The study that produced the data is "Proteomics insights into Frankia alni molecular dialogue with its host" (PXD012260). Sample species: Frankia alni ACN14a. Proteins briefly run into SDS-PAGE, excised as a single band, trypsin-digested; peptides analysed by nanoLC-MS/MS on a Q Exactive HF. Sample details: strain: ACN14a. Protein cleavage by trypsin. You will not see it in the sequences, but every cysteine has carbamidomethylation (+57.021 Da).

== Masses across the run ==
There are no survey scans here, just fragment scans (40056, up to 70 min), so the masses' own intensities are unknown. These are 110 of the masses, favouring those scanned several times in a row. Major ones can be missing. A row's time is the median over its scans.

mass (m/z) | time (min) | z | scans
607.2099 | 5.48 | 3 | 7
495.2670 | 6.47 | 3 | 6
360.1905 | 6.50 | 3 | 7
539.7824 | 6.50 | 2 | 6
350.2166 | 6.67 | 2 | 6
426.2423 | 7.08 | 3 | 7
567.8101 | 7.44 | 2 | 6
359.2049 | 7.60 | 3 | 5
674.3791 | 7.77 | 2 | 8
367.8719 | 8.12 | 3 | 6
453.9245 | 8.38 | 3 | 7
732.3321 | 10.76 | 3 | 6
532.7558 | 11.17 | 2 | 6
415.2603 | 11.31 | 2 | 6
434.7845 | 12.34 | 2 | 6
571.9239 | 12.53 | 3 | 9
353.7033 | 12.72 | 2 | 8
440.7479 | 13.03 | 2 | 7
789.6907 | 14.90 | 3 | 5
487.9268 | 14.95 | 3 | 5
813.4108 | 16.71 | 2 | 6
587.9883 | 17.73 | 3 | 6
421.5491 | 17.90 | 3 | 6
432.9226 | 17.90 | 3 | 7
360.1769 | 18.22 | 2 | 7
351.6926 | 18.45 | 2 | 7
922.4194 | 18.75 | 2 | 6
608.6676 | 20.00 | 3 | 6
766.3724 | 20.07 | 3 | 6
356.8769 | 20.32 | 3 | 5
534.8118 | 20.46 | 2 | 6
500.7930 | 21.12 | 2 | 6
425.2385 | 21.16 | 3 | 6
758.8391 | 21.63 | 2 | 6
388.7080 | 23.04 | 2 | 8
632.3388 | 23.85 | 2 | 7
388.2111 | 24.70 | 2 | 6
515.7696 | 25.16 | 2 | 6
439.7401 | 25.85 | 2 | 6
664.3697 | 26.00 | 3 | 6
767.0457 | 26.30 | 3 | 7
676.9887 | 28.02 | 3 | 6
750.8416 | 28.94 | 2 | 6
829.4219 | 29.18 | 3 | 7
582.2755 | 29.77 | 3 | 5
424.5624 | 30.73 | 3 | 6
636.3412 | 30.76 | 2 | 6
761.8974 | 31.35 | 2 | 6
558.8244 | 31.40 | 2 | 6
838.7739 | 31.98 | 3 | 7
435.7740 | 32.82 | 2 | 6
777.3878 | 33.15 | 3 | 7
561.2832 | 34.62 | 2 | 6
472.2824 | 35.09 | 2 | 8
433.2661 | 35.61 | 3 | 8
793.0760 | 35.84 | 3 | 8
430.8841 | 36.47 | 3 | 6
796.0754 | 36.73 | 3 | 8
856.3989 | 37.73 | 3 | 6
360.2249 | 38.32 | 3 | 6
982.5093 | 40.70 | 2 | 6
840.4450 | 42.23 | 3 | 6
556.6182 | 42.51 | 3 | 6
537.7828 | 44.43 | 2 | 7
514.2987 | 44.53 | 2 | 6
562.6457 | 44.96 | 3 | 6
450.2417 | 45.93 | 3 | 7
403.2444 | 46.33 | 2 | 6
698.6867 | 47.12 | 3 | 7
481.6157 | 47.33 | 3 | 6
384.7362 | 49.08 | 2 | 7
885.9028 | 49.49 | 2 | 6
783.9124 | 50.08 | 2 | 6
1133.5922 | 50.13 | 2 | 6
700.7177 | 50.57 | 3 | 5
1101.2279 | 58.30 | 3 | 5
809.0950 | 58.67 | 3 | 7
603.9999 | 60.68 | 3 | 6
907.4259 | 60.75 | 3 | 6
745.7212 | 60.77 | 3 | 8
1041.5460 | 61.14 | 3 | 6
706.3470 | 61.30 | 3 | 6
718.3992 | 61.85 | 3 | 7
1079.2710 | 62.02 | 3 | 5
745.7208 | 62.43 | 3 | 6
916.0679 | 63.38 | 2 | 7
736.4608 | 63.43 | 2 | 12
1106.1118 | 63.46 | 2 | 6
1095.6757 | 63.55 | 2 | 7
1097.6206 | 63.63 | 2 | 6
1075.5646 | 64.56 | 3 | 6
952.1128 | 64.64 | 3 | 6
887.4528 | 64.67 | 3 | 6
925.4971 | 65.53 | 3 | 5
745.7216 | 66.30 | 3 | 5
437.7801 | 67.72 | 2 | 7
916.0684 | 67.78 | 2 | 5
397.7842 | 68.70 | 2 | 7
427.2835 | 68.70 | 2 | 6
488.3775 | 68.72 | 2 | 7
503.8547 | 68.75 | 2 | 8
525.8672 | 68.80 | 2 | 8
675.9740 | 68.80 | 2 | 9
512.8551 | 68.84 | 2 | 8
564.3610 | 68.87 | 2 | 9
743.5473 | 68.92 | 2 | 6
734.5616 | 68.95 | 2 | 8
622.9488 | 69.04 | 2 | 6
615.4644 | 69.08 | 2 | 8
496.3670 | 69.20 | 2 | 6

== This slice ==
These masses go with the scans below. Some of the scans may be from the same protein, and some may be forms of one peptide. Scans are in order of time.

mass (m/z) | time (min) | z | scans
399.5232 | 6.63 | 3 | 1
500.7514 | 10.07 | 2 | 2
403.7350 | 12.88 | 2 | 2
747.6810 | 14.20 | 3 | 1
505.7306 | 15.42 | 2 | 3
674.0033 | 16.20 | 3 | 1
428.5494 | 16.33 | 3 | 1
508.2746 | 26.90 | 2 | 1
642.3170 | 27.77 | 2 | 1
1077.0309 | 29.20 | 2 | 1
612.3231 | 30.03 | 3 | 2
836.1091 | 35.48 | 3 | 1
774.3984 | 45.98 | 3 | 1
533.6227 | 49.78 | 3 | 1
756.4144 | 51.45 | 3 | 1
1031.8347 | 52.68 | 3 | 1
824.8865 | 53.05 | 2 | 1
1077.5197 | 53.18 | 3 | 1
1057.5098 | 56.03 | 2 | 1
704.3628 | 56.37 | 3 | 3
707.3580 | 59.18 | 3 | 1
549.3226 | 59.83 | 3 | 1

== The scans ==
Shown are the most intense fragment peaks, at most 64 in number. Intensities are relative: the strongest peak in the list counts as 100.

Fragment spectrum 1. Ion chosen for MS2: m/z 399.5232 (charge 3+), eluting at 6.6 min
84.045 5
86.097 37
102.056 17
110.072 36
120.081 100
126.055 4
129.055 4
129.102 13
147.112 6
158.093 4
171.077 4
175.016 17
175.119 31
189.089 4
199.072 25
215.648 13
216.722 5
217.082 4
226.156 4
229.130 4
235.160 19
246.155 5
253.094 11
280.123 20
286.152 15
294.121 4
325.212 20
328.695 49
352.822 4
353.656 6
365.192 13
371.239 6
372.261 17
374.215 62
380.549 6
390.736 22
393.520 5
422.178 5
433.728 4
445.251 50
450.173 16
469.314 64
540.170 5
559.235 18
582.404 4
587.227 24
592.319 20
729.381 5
Peptide candidates: {"ESNHHFAGAAR": 0.99}
Matched peaks:
- immonium E-H2O, 84.045
- a1, 102.056
- immonium H, 110.072
- immonium F, 120.081
- y1-NH3, 158.093
- y1, 175.119
- a2, 189.089
- b2-H2O, 199.072
- b2, 217.082
- y2-NH3, 229.130
- y2, 246.155
- b5-H2O++, 294.121
- y7++, 365.192
- y4, 374.215
- prec-H2O+++, 393.520
- y8++, 433.728
- y5, 445.251
- b4-H2O, 450.173
- b5-H2O, 587.227
- y6, 592.319
- y7, 729.381

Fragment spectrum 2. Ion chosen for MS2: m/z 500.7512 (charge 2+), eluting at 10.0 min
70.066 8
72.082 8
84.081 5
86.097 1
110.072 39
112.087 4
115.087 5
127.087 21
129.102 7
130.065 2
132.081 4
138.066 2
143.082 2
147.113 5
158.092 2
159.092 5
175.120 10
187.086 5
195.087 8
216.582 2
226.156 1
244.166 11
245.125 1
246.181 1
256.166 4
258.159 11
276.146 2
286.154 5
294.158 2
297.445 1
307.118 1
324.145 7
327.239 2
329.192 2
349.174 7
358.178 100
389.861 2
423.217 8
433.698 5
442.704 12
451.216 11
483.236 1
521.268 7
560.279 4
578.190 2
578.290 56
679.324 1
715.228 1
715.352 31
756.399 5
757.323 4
Peptide candidates: {"VWHGSATSR": 0.99}
Matched peaks:
- immonium V, 72.082
- immonium H, 110.072
- immonium R-NH3, 112.087
- y1-NH3, 158.092
- immonium W, 159.092
- y1, 175.120
- int HG, 195.087
- y2-NH3, 245.125
- a2, 258.159
- b2, 286.154
- int WH, 324.145
- y7-H2O++, 349.174
- y7++, 358.178
- b3, 423.217
- y8-NH3++, 442.704
- y8++, 451.216
- y5, 521.268
- y6-H2O, 560.279
- y6, 578.290
- y7, 715.352

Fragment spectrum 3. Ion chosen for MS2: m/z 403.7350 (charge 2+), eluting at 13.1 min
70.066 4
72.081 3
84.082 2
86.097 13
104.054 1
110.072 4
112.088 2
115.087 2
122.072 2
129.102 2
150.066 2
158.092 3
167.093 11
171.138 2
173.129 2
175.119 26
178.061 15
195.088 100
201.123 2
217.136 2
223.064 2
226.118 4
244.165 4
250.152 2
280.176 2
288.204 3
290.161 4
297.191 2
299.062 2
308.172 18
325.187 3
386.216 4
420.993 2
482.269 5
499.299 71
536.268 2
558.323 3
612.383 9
Peptide candidates: {"GHIPGAVR": 0.90}
Matched peaks:
- immonium P, 70.066
- immonium V, 72.081
- immonium L/I, 86.097
- immonium H, 110.072
- immonium R-NH3, 112.088
- y1-NH3, 158.092
- a2, 167.093
- y1, 175.119
- b2, 195.088
- int PGA, 226.118
- y5++, 250.152
- a3, 280.176
- b3-H2O, 290.161
- b3, 308.172
- int PGAV, 325.187
- y5-NH3, 482.269
- y5, 499.299
- y6, 612.383

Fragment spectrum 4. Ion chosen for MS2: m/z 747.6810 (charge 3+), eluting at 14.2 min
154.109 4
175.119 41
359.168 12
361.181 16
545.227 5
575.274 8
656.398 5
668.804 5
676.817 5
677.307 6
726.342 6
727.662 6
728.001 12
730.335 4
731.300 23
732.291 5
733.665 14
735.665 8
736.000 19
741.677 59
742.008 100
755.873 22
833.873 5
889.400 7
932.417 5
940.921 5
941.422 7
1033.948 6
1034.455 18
Peptide candidates: {"RSDADADRPRPDQADVDADR": 0.90}
Matched peaks:
- y1, 175.119
- b3, 359.168
- y3, 361.181
- b5, 545.227
- y5, 575.274
- y12-H2O++, 668.804
- b12++, 676.817
- b7, 731.300
- prec-H2O+++, 741.677
- prec-NH3+++, 742.008
- y13++, 755.873
- b15++, 833.873
- y8, 889.400
- b17-NH3++, 932.417
- b17++, 940.921
- b17++ iso1, 941.422
- b19++, 1033.948
- y19-NH3++, 1034.455

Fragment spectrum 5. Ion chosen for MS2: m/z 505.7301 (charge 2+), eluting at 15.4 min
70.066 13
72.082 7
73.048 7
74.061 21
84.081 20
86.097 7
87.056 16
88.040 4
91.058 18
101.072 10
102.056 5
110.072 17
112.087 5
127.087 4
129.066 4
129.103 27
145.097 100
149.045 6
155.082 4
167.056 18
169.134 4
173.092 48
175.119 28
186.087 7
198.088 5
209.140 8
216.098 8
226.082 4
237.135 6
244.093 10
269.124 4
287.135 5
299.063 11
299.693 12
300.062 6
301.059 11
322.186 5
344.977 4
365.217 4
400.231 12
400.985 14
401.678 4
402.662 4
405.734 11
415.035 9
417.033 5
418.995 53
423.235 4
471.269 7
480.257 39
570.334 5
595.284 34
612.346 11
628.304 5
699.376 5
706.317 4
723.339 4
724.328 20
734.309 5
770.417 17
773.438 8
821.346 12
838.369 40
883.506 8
Peptide candidates: {"TANEDGTFR": 0.99}
Matched peaks:
- a1, 74.061
- immonium N, 87.056
- immonium D, 88.040
- immonium E, 102.056
- immonium R-NH3, 112.087
- a2, 145.097
- b2-H2O, 155.082
- b2, 173.092
- y1, 175.119
- int AN, 186.087
- int NE-CO, 216.098
- int NE-H2O, 226.082
- int NE, 244.093
- b3-H2O, 269.124
- b3, 287.135
- y2, 322.186
- y3, 423.235
- y4, 480.257
- y5, 595.284
- y6-H2O, 706.317
- y6, 724.328
- y7-NH3, 821.346
- y7, 838.369

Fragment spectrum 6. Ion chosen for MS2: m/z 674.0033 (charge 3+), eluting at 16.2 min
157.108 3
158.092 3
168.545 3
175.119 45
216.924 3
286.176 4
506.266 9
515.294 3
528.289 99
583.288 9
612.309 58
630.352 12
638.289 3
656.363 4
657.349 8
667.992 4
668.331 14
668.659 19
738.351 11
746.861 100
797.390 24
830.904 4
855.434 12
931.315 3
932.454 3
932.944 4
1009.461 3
Peptide candidates: {"RTAVSPGADRPDGPDPAGQR": 0.90}
Matched peaks:
- y1-H2O, 157.108
- y1-NH3, 158.092
- y1, 175.119
- b10++, 506.266
- b5, 515.294
- y5, 528.289
- y11++, 583.288
- b12++, 612.309
- prec-NH3+++, 668.331
- b15-NH3++, 738.351
- b15++, 746.861
- y8, 797.390
- b17++, 830.904
- b9, 855.434
- y19++, 932.454
- y10, 1009.461

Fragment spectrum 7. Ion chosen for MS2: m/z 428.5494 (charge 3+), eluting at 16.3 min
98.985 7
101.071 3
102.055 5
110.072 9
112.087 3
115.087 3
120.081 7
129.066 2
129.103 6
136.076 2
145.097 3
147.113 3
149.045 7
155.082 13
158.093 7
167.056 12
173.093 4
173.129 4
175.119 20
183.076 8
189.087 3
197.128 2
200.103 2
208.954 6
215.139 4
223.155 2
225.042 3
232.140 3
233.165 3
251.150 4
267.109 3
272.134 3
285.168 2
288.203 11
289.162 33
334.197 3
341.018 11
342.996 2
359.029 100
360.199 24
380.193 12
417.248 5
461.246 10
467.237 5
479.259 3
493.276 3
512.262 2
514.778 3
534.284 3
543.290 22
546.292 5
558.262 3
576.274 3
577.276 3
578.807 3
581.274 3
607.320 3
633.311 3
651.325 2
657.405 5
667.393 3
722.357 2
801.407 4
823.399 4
Peptide candidates: {"LEHLGGTDTAGGR": 0.99}
Matched peaks:
- immonium E, 102.055
- immonium H, 110.072
- immonium R-NH3, 112.087
- y1-NH3, 158.093
- y1, 175.119
- a2, 215.139
- y2, 232.140
- y3-NH3, 272.134
- y3, 289.162
- y4, 360.199
- b3, 380.193
- y5, 461.246
- b4, 493.276
- y6-H2O, 558.262
- y6, 576.274
- b6, 607.320
- b8, 823.399

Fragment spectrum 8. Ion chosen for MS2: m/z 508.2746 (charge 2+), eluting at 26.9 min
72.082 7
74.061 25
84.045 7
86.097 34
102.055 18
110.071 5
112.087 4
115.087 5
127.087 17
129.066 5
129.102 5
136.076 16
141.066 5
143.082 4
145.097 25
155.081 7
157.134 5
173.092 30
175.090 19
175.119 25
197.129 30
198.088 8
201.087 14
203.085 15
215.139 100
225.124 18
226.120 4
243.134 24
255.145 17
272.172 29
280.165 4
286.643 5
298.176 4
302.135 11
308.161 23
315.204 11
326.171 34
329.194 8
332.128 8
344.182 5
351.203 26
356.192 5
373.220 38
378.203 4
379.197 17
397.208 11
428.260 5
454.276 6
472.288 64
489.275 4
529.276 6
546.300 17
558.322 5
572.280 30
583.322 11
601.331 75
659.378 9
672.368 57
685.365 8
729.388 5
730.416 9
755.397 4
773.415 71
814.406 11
Peptide candidates: {"ELTAEVTPR": 0.99}
Matched peaks:
- immonium V, 72.082
- immonium T, 74.061
- immonium E-H2O, 84.045
- immonium L/I, 86.097
- a1, 102.055
- immonium R-NH3, 112.087
- int TA-CO, 145.097
- int TA-H2O, 155.081
- int TA, 173.092
- y1, 175.119
- int AE, 201.087
- a2, 215.139
- b2-H2O, 225.124
- b2, 243.134
- y2-NH3, 255.145
- y2, 272.172
- int VTP-H2O, 280.165
- int VTP, 298.176
- int TAE, 302.135
- b3-H2O, 326.171
- b3, 344.182
- y3-NH3, 356.192
- y3, 373.220
- y7-H2O++, 378.203
- b4-H2O, 397.208
- y4-H2O, 454.276
- y4, 472.288
- y5-H2O, 583.322
- y5, 601.331
- y6, 672.368
- y7, 773.415

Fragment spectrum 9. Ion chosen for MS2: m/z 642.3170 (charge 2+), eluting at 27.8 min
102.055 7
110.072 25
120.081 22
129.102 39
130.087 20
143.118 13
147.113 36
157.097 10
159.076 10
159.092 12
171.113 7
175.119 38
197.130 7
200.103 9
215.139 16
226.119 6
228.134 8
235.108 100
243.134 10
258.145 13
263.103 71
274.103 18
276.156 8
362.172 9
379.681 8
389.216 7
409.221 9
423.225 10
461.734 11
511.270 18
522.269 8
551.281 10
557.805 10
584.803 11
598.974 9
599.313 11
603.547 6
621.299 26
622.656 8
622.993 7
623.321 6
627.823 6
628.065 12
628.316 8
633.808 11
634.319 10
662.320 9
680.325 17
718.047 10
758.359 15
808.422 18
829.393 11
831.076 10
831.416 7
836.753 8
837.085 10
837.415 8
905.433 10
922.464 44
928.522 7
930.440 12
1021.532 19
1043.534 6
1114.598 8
Peptide candidates: {"DFVNKEQFEK": 0.99}
Matched peaks:
- immonium E, 102.055
- immonium F, 120.081
- y1-H2O, 129.102
- y1-NH3, 130.087
- y1, 147.113
- a2, 235.108
- y2-H2O, 258.145
- b2, 263.103
- y2, 276.156
- b3, 362.172
- y3, 423.225
- y7++, 461.734
- y8++, 511.270
- y4, 551.281
- y9++, 584.803
- prec-NH3++, 633.808
- y5-H2O, 662.320
- y5, 680.325
- y6, 808.422
- y7-NH3, 905.433
- y7, 922.464
- y8, 1021.532

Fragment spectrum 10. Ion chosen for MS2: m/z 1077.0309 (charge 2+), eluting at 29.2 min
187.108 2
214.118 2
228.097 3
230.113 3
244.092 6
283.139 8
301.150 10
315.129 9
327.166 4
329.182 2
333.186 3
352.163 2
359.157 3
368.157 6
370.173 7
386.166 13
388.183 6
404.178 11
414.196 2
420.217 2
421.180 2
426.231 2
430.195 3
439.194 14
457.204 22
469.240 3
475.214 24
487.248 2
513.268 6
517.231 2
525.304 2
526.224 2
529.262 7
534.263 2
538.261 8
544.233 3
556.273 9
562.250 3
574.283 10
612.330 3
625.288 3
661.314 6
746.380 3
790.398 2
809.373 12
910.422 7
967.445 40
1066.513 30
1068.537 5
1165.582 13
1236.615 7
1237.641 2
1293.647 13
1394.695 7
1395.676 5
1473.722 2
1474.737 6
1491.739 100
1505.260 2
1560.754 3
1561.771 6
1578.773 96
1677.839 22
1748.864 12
Peptide candidates: {"SSSAAAVSPTGAVVGTSSTNSGTR with an M+1 precursor": 0.99}
Matched peaks:
- int VS, 187.108
- int AAA, 214.118
- int SAA, 230.113
- b3-H2O, 244.092
- int SAAA, 301.150
- b4-H2O, 315.129
- int PTGA, 327.166
- int AAVS, 329.182
- y3, 333.186
- b5-H2O, 386.166
- b5, 404.178
- y4, 420.217
- int PTGAV, 426.231
- b6-H2O, 457.204
- b6, 475.214
- y5-NH3, 517.231
- int PTGAVV, 525.304
- y5, 534.263
- b7-H2O, 556.273
- b7, 574.283
- b8, 661.314
- y16++, 746.380
- y8, 809.373
- y9, 910.422
- y10, 967.445
- y11, 1066.513
- b13-H2O, 1068.537
- y12, 1165.582
- y13, 1236.615
- y14, 1293.647
- y15, 1394.695
- y16-H2O, 1473.722
- y16-H2O iso1, 1474.737
- y16, 1491.739
- y17-H2O, 1560.754
- y17-H2O iso1, 1561.771
- y17, 1578.773
- y18, 1677.839
- y19, 1748.864

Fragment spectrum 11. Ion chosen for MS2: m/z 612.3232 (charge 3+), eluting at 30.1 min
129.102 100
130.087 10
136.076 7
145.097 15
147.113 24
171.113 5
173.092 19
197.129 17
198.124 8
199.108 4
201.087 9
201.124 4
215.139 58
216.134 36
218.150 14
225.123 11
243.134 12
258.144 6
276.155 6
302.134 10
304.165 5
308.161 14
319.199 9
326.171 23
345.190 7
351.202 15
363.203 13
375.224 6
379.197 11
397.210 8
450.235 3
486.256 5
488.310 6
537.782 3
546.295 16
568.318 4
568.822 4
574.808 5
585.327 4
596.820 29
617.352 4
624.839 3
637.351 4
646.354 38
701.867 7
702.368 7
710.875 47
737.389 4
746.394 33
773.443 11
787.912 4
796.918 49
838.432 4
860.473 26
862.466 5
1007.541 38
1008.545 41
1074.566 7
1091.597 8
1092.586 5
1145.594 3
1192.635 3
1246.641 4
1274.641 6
Peptide candidates: {"ELTAEVTPRPATSYTAK": 0.99}
Matched peaks:
- y1-H2O, 129.102
- y1-NH3, 130.087
- immonium Y, 136.076
- int TA-CO, 145.097
- y1, 147.113
- int TP-CO, 171.113
- int TA, 173.092
- int TP, 199.108
- int AE, 201.087
- y2-NH3, 201.124
- a2, 215.139
- y2, 218.150
- b2-H2O, 225.123
- b2, 243.134
- int TAE, 302.134
- y3, 319.199
- b3-H2O, 326.171
- b4-H2O, 397.210
- y10-NH3++, 537.782
- y10++, 546.295
- y11++, 596.820
- b12-H2O++, 624.839
- y12-H2O++, 637.351
- y12++, 646.354
- y13-H2O++, 701.867
- y13-NH3++, 702.368
- y13++, 710.875
- y14-H2O++, 737.389
- y14++, 746.394
- y15-H2O++, 787.912
- y15++, 796.918
- y8, 838.432
- y10-NH3, 1074.566
- y11, 1192.635
Looks chimeric with: SKFSGVELVEK (2+), giving b2 216.134, y2 276.155, b3 363.203, y3 375.224, b4 450.235, y4 488.310, y5 617.352, y7 773.443, y8 860.473, y9 1007.541

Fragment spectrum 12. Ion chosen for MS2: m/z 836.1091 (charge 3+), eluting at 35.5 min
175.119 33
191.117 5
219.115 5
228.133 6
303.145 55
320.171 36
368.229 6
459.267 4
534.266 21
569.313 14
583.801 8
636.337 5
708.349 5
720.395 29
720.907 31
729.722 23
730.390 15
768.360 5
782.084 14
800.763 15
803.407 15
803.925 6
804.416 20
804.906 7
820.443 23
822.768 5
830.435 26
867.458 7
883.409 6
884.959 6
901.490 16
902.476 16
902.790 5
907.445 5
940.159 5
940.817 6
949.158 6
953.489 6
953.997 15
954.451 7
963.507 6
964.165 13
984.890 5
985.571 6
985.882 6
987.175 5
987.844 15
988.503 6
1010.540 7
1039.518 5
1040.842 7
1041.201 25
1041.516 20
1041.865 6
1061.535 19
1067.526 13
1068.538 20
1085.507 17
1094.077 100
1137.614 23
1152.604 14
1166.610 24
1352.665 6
Peptide candidates: {"YRPALHEAEVWPRPYQQPIR": 0.99}
Matched peaks:
- y1, 175.119
- b2-NH3, 303.145
- b2, 320.171
- y3-NH3, 368.229
- b9++, 534.266
- y9-NH3++, 569.313
- b10++, 583.801
- y11++, 720.395
- y18+++, 729.722
- y13++, 820.443
- prec-NH3+++, 830.435
- b7, 867.458
- y14++, 884.959
- y7, 901.490
- y15++, 953.489
- b16-H2O++, 988.503
- b17++, 1061.535
- b9, 1067.526
- y18++, 1094.077
- y9-NH3, 1137.614
- b11, 1352.665

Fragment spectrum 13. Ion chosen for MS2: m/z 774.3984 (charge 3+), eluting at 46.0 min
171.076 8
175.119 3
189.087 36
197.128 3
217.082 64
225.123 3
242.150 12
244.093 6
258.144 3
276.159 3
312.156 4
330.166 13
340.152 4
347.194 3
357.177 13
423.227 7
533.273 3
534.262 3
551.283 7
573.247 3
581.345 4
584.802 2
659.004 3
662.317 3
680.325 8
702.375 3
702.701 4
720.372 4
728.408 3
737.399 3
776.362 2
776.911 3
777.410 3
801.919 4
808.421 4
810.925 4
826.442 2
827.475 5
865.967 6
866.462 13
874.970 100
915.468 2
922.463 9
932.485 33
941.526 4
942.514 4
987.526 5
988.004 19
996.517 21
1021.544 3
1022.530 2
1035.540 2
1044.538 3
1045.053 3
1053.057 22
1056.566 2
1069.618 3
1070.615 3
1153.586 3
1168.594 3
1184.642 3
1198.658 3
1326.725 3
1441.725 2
Against scan 9, this peptide measures about 1037.55 Da heavier. Recurring here: scan 9's y2, y3, y4, y5, y6, y7 and y9++.
Peptide candidates: {"SELQDPVIRDFVNKEQFEK": 0.99}
Matched peaks:
- a2, 189.087
- int PV, 197.128
- b2, 217.082
- int LQ, 242.150
- int QD, 244.093
- y2-H2O, 258.144
- y2, 276.159
- b3-H2O, 312.156
- b3, 330.166
- int LQD, 357.177
- y3, 423.227
- y4-H2O, 533.273
- y4-NH3, 534.262
- y4, 551.283
- b5, 573.247
- int PVIRD, 581.345
- y9++, 584.802
- y5-H2O, 662.317
- y5, 680.325
- y17+++, 702.375
- y11++, 720.372
- int PVIRDF, 728.408
- y12++, 776.911
- y12++ iso1, 777.410
- y6, 808.421
- y13++, 826.442
- y14-H2O++, 865.967
- y14-NH3++, 866.462
- y14++, 874.970
- y7, 922.463
- y15++, 932.485
- y16-NH3++, 988.004
- y16++, 996.517
- y17-NH3++, 1044.538
- y17++, 1053.057
- b10, 1153.586
- y9, 1168.594

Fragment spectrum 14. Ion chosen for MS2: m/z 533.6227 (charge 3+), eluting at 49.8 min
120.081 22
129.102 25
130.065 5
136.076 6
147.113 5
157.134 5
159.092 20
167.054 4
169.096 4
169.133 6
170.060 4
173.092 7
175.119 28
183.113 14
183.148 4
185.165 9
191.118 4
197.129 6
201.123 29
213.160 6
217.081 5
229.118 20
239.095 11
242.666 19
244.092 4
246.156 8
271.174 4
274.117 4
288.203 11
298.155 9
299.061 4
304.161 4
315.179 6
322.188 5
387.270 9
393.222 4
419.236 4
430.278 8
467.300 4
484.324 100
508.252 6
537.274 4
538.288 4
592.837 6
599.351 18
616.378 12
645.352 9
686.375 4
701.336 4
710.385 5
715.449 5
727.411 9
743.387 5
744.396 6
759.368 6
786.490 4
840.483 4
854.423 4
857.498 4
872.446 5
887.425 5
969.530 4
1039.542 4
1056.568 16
Peptide candidates: {"LDWKSELQDPVIR": 0.99}
Matched peaks:
- immonium W, 159.092
- int PV-CO, 169.133
- y1, 175.119
- int VI-CO, 185.165
- int PV, 197.129
- a2, 201.123
- int VI, 213.160
- int SE, 217.081
- b2, 229.118
- y4++, 242.666
- int QD, 244.092
- y2-NH3, 271.174
- y2, 288.203
- int WK, 315.179
- y3, 387.270
- y4-NH3, 467.300
- y4, 484.324
- y10++, 592.837
- y5, 599.351
- y6-NH3, 710.385
- y6, 727.411
- y12++, 743.387
- b6, 759.368
- b7, 872.446
- y8, 969.530
- y9-NH3, 1039.542
- y9, 1056.568

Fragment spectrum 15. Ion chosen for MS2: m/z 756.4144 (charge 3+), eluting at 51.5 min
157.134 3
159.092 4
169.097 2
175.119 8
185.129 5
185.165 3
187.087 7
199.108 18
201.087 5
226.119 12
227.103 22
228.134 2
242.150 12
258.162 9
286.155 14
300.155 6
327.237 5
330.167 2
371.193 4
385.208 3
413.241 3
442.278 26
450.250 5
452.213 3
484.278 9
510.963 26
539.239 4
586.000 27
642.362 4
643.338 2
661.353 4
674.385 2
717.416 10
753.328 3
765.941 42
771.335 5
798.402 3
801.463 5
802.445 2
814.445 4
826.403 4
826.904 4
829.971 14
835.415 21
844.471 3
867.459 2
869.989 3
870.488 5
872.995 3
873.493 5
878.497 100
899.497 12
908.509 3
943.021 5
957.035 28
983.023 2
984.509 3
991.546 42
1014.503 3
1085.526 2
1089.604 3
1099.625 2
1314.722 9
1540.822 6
Peptide candidates: {"VWPEPGAPPSLLRPVGGDAPVR": 0.90}
Matched peaks:
- immonium W, 159.092
- int AP, 169.097
- y1, 175.119
- int PE-CO, 199.108
- int PGA, 226.119
- int PE, 227.103
- a2, 258.162
- b2, 286.155
- y4, 442.278
- int PEPGA, 452.213
- y14++, 717.416
- y15++, 765.941
- y16++, 801.463
- y17++, 829.971
- y18-NH3++, 869.989
- y18-NH3++ iso1, 870.488
- y18++, 878.497
- y19++, 943.021
- y20-NH3++, 983.023
- y20++, 991.546
Looks chimeric with: AEVIAIPPGTADMTPQVQTAQK (3+), giving b2 201.087, b3 300.155, b4 413.241, b5 484.278, y6 674.385, y7 802.445, y8 899.497

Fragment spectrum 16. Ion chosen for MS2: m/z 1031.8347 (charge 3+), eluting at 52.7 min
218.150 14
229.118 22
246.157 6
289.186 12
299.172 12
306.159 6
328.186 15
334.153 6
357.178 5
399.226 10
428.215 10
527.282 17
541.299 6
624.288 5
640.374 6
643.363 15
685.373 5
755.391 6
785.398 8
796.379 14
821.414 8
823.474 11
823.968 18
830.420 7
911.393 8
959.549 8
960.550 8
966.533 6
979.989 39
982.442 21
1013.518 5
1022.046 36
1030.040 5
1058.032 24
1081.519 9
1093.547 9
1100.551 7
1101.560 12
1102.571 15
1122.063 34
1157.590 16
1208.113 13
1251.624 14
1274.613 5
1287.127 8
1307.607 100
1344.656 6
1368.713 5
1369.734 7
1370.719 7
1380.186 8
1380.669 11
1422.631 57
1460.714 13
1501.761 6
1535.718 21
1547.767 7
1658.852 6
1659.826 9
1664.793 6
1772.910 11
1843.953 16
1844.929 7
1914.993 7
Peptide candidates: {"WFADASTAGAGVPEANAAVFATASADGRPSAR with an M+1 precursor": 0.90}
Matched peaks:
- y2, 246.157
- a2, 306.159
- b2, 334.153
- y6, 643.363
- y20++, 979.989
- y22++, 1058.032
- y23++, 1093.547
- y24++, 1122.063
- y25++, 1157.590
- y26++, 1208.113
- y27++, 1251.624
- y28++, 1287.127
- y29++, 1344.656
- y30++, 1380.186
- b29++, 1380.669
- y16, 1547.767

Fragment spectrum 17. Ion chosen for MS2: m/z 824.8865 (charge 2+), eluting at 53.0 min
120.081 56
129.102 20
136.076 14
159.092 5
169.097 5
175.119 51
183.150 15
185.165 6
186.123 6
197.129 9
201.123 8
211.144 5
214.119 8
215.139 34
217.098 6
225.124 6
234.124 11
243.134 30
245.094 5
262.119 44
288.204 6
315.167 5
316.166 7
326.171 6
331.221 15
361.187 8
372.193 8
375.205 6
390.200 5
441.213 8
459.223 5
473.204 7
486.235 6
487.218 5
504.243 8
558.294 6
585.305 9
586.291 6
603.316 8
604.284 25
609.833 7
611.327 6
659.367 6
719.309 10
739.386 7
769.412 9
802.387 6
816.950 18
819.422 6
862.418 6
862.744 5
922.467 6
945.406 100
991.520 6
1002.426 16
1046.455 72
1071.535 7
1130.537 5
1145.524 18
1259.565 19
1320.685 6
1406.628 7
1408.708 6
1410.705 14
Peptide candidates: {"ELFNVTPEDQWDR": 0.99}
Matched peaks:
- immonium F, 120.081
- immonium W, 159.092
- y1, 175.119
- int NV-CO, 186.123
- int VT, 201.123
- int NV, 214.119
- a2, 215.139
- b2-H2O, 225.124
- int FN-CO, 234.124
- b2, 243.134
- int FN, 262.119
- int NVT, 315.167
- int FNV, 361.187
- b3-H2O, 372.193
- int LFN, 375.205
- b3, 390.200
- y7++, 473.204
- b4-H2O, 486.235
- b4-NH3, 487.218
- b4, 504.243
- b5-H2O, 585.305
- b5-NH3, 586.291
- b5, 603.316
- y4, 604.284
- y5, 719.309
- y7, 945.406
- y8, 1046.455
- y9, 1145.524
- y10, 1259.565
- y11, 1406.628

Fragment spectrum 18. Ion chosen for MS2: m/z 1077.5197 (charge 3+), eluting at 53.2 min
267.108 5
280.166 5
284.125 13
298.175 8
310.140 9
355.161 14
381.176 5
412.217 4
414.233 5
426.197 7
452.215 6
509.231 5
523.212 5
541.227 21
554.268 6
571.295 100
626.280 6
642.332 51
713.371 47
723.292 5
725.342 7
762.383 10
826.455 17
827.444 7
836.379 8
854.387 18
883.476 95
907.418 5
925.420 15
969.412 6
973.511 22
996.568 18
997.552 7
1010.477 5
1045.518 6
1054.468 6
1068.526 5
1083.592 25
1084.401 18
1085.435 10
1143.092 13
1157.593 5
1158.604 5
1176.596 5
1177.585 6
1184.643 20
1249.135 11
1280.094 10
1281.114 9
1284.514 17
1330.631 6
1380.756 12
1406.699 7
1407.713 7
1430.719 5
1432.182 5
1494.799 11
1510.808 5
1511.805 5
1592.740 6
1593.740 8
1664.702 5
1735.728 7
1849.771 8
Peptide candidates: none found

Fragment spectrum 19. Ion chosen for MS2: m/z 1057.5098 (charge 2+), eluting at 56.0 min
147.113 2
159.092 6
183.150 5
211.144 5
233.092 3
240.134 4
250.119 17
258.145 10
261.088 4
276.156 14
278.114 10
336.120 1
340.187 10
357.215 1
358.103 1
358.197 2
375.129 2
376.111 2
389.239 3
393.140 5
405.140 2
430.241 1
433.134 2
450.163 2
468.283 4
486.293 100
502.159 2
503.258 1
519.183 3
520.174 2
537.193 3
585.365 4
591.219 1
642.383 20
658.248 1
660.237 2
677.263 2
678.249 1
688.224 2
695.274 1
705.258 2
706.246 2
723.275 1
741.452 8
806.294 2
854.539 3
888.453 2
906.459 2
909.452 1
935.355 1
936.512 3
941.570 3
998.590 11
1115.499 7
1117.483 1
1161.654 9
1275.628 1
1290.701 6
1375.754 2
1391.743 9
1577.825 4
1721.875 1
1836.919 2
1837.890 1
Peptide candidates: {"NYDGSWTEYGSLVGVPIEK": 0.99}
Matched peaks:
- y1, 147.113
- immonium W, 159.092
- int PI-CO, 183.150
- int PI, 211.144
- a2, 250.119
- y2-H2O, 258.145
- b2-NH3, 261.088
- y2, 276.156
- b2, 278.114
- int YDG, 336.120
- int PIE, 340.187
- int GSLV, 357.215
- b3-H2O, 375.129
- b3-NH3, 376.111
- y3, 389.239
- b3, 393.140
- b4-NH3, 433.134
- b4, 450.163
- y4-H2O, 468.283
- y4, 486.293
- b5-H2O, 519.183
- b5, 537.193
- y5, 585.365
- y6, 642.383
- b6-H2O, 705.258
- b6-NH3, 706.246
- b6, 723.275
- y7, 741.452
- y8, 854.539
- b8-H2O, 935.355
- y9, 941.570
- y10, 998.590
- y11, 1161.654
- y12, 1290.701
- y13, 1391.743
- y14, 1577.825
- y16, 1721.875
- y17, 1836.919

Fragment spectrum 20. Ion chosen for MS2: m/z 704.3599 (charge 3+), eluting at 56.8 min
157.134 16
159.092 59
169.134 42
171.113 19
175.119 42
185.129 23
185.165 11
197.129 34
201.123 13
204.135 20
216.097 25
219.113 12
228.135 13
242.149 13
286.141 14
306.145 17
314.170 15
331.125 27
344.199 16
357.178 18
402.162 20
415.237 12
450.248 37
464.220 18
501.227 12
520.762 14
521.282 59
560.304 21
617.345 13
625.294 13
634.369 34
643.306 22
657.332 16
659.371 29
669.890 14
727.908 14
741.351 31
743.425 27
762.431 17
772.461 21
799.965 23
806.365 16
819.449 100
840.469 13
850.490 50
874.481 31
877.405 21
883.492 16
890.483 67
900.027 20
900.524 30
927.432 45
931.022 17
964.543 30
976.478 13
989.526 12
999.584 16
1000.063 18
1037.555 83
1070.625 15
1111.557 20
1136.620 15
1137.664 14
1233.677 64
Peptide candidates: {"SQDAVAAYAPVFAGQLAFQR with an M+1 precursor": 0.99}
Matched peaks:
- int LA-CO, 157.134
- int PV-CO, 169.134
- int AV, 171.113
- y1, 175.119
- int LA, 185.129
- int PV, 197.129
- b2, 216.097
- int FA, 219.113
- int QL, 242.149
- int DAV, 286.141
- int AAY, 306.145
- b3, 331.125
- int PVF, 344.199
- int DAVA, 357.178
- b4, 402.162
- int APVF, 415.237
- y3, 450.248
- b5, 501.227
- y4, 521.282
- y10-NH3++, 560.304
- y11++, 617.345
- b7-H2O, 625.294
- y5, 634.369
- b7, 643.306
- y6, 762.431
- b8, 806.365
- y7, 819.449
- b9, 877.405
- y8, 890.483
- y9, 1037.555
- y10, 1136.620
- y11, 1233.677

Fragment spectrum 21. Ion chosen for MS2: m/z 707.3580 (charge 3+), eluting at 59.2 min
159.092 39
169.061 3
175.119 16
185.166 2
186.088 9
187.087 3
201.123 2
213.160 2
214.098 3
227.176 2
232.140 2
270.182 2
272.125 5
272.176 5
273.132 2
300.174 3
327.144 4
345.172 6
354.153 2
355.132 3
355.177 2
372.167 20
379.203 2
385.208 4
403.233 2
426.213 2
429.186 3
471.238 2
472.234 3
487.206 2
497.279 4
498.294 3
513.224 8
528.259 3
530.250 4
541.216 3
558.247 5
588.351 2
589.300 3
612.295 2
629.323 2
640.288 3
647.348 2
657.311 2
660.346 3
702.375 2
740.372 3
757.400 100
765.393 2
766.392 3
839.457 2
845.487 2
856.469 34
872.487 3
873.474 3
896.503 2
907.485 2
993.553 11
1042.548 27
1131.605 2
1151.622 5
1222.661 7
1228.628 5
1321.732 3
Peptide candidates: {"VTDGPWFDSQLAVLELDGR with an M+2 precursor": 0.55}
Matched peaks:
- immonium W, 159.092
- y1, 175.119
- b2, 201.123
- y2, 232.140
- y5, 589.300
- y6, 702.375
- y8, 872.487

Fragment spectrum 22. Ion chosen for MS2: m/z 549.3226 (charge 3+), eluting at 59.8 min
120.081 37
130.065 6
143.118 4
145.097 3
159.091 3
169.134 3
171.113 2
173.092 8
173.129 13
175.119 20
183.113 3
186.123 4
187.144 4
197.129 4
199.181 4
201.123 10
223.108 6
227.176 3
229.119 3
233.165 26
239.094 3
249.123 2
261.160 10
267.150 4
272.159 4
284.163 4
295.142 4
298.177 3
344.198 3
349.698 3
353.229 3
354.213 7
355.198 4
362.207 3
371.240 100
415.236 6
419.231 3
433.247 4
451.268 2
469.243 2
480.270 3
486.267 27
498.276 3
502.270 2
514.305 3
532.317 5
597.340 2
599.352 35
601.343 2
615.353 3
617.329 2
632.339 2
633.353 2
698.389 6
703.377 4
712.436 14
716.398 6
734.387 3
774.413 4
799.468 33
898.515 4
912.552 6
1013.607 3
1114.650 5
Peptide candidates: {"LFTAVTTLSLLDPVR": 0.99}
Matched peaks:
- immonium F, 120.081
- int AV-CO, 143.118
- int TA-CO, 145.097
- int PV-CO, 169.134
- int AV, 171.113
- int TA, 173.092
- int VT-CO, 173.129
- y1, 175.119
- int VT-H2O, 183.113
- y3++, 186.123
- int PV, 197.129
- int LL-CO, 199.181
- int VT, 201.123
- int LL, 227.176
- int LD, 229.119
- a2, 233.165
- int FT, 249.123
- b2, 261.160
- int TAV, 272.159
- b3-H2O, 344.198
- y3-H2O, 353.229
- y3-NH3, 354.213
- b3, 362.207
- y3, 371.240
- b4-H2O, 415.236
- int FTAV, 419.231
- b4, 433.247
- y4-NH3, 469.243
- y4, 486.267
- b5-H2O, 514.305
- b5, 532.317
- y5, 599.352
- b6-H2O, 615.353
- y6, 712.436
- b7-H2O, 716.398
- y7, 799.468
- y8, 912.552
- y9, 1013.607
- y10, 1114.650

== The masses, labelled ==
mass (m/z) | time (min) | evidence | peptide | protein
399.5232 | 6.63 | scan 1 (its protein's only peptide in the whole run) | ESNHHFAGAAR | ATPase involved in chromosome partitioning (Q0RHZ3) (rests on one peptide)
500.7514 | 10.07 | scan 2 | VWHGSATSR | Luciferase-family oxidoreductase (Q0RHW5)
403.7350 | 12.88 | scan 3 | GHIPGAVR | Sulfurtransferase (Q0RS56)
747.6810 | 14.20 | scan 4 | RSDADADRPRPDQADVDADR | Uncharacterized protein (Q0RHM3)
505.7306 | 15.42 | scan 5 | TANEDGTFR | Sulfurtransferase (Q0RS56)
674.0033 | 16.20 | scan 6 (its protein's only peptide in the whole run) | RTAVSPGADRPDGPDPAGQR | pdxH (rests on one peptide)
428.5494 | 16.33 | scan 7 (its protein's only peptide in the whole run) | LEHLGGTDTAGGR | Uncharacterized protein (Q0RED2) (rests on one peptide)
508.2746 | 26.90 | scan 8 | ELTAEVTPR | Sulfurtransferase (Q0RS56)
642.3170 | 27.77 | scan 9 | DFVNKEQFEK | Sulfurtransferase (Q0RS56)
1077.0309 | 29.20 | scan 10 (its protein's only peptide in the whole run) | SSSAAAVSPTGAVVGTSSTNSGTR with an M+1 precursor | Uncharacterized protein (Q0RED2) (rests on one peptide)
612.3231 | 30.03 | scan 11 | ELTAEVTPRPATSYTAK | Sulfurtransferase (Q0RS56)
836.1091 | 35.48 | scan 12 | YRPALHEAEVWPRPYQQPIR | Luciferase-family oxidoreductase (Q0RHW5)
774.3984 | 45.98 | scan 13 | SELQDPVIRDFVNKEQFEK | Sulfurtransferase (Q0RS56)
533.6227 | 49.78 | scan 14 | LDWKSELQDPVIR | Sulfurtransferase (Q0RS56)
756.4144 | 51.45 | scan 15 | VWPEPGAPPSLLRPVGGDAPVR | Uncharacterized protein (Q0RHM3)
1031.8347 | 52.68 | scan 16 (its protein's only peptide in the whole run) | WFADASTAGAGVPEANAAVFATASADGRPSAR with an M+1 precursor | pdxH (rests on one peptide)
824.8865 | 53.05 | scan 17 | ELFNVTPEDQWDR | Luciferase-family oxidoreductase (Q0RHW5)
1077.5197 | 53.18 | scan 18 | unknown | -
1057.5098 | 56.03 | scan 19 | NYDGSWTEYGSLVGVPIEK | Sulfurtransferase (Q0RS56)
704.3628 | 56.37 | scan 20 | SQDAVAAYAPVFAGQLAFQR with an M+1 precursor | Luciferase-family oxidoreductase (Q0RHW5)
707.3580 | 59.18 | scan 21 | VTDGPWFDSQLAVLELDGR with an M+2 precursor (uncertain) | Uncharacterized protein (Q0RHM3), if the peptide is right
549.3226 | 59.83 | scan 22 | LFTAVTTLSLLDPVR | Luciferase-family oxidoreductase (Q0RHW5)

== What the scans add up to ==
- Scans 2, 12, 17, 20 and 22: 5 peptides of Luciferase-family oxidoreductase (FRAAL4266, Q0RHW5). These scans cover residues 76-90, 120-132, 155-183 and 244-263 of its 361 residues.
- Scans 3, 5, 8, 9, 11, 13, 14 and 19: 8 peptides of Sulfurtransferase (FRAAL0943, Q0RS56). These scans cover residues 31-61, 116-132, 195-203 and 251-269 of its 271 residues.
- Scans 4 and 15: 2 peptides of Uncharacterized protein (FRAAL4361, Q0RHM3). These scans cover residues 100-121 and 328-347 of its 614 residues. Scan 21 may belong here too.
- Scans 6 and 16: 2 peptides of Pyridoxine/pyridoxamine 5'-phosphate oxidase (pdxH, Q0RUF3). These scans cover residues 13-32 and 56-87 of its 241 residues.
- Scans 7 and 10: 2 peptides of Uncharacterized protein (FRAAL5545, Q0RED2). These scans cover residues 157-193 of its 417 residues.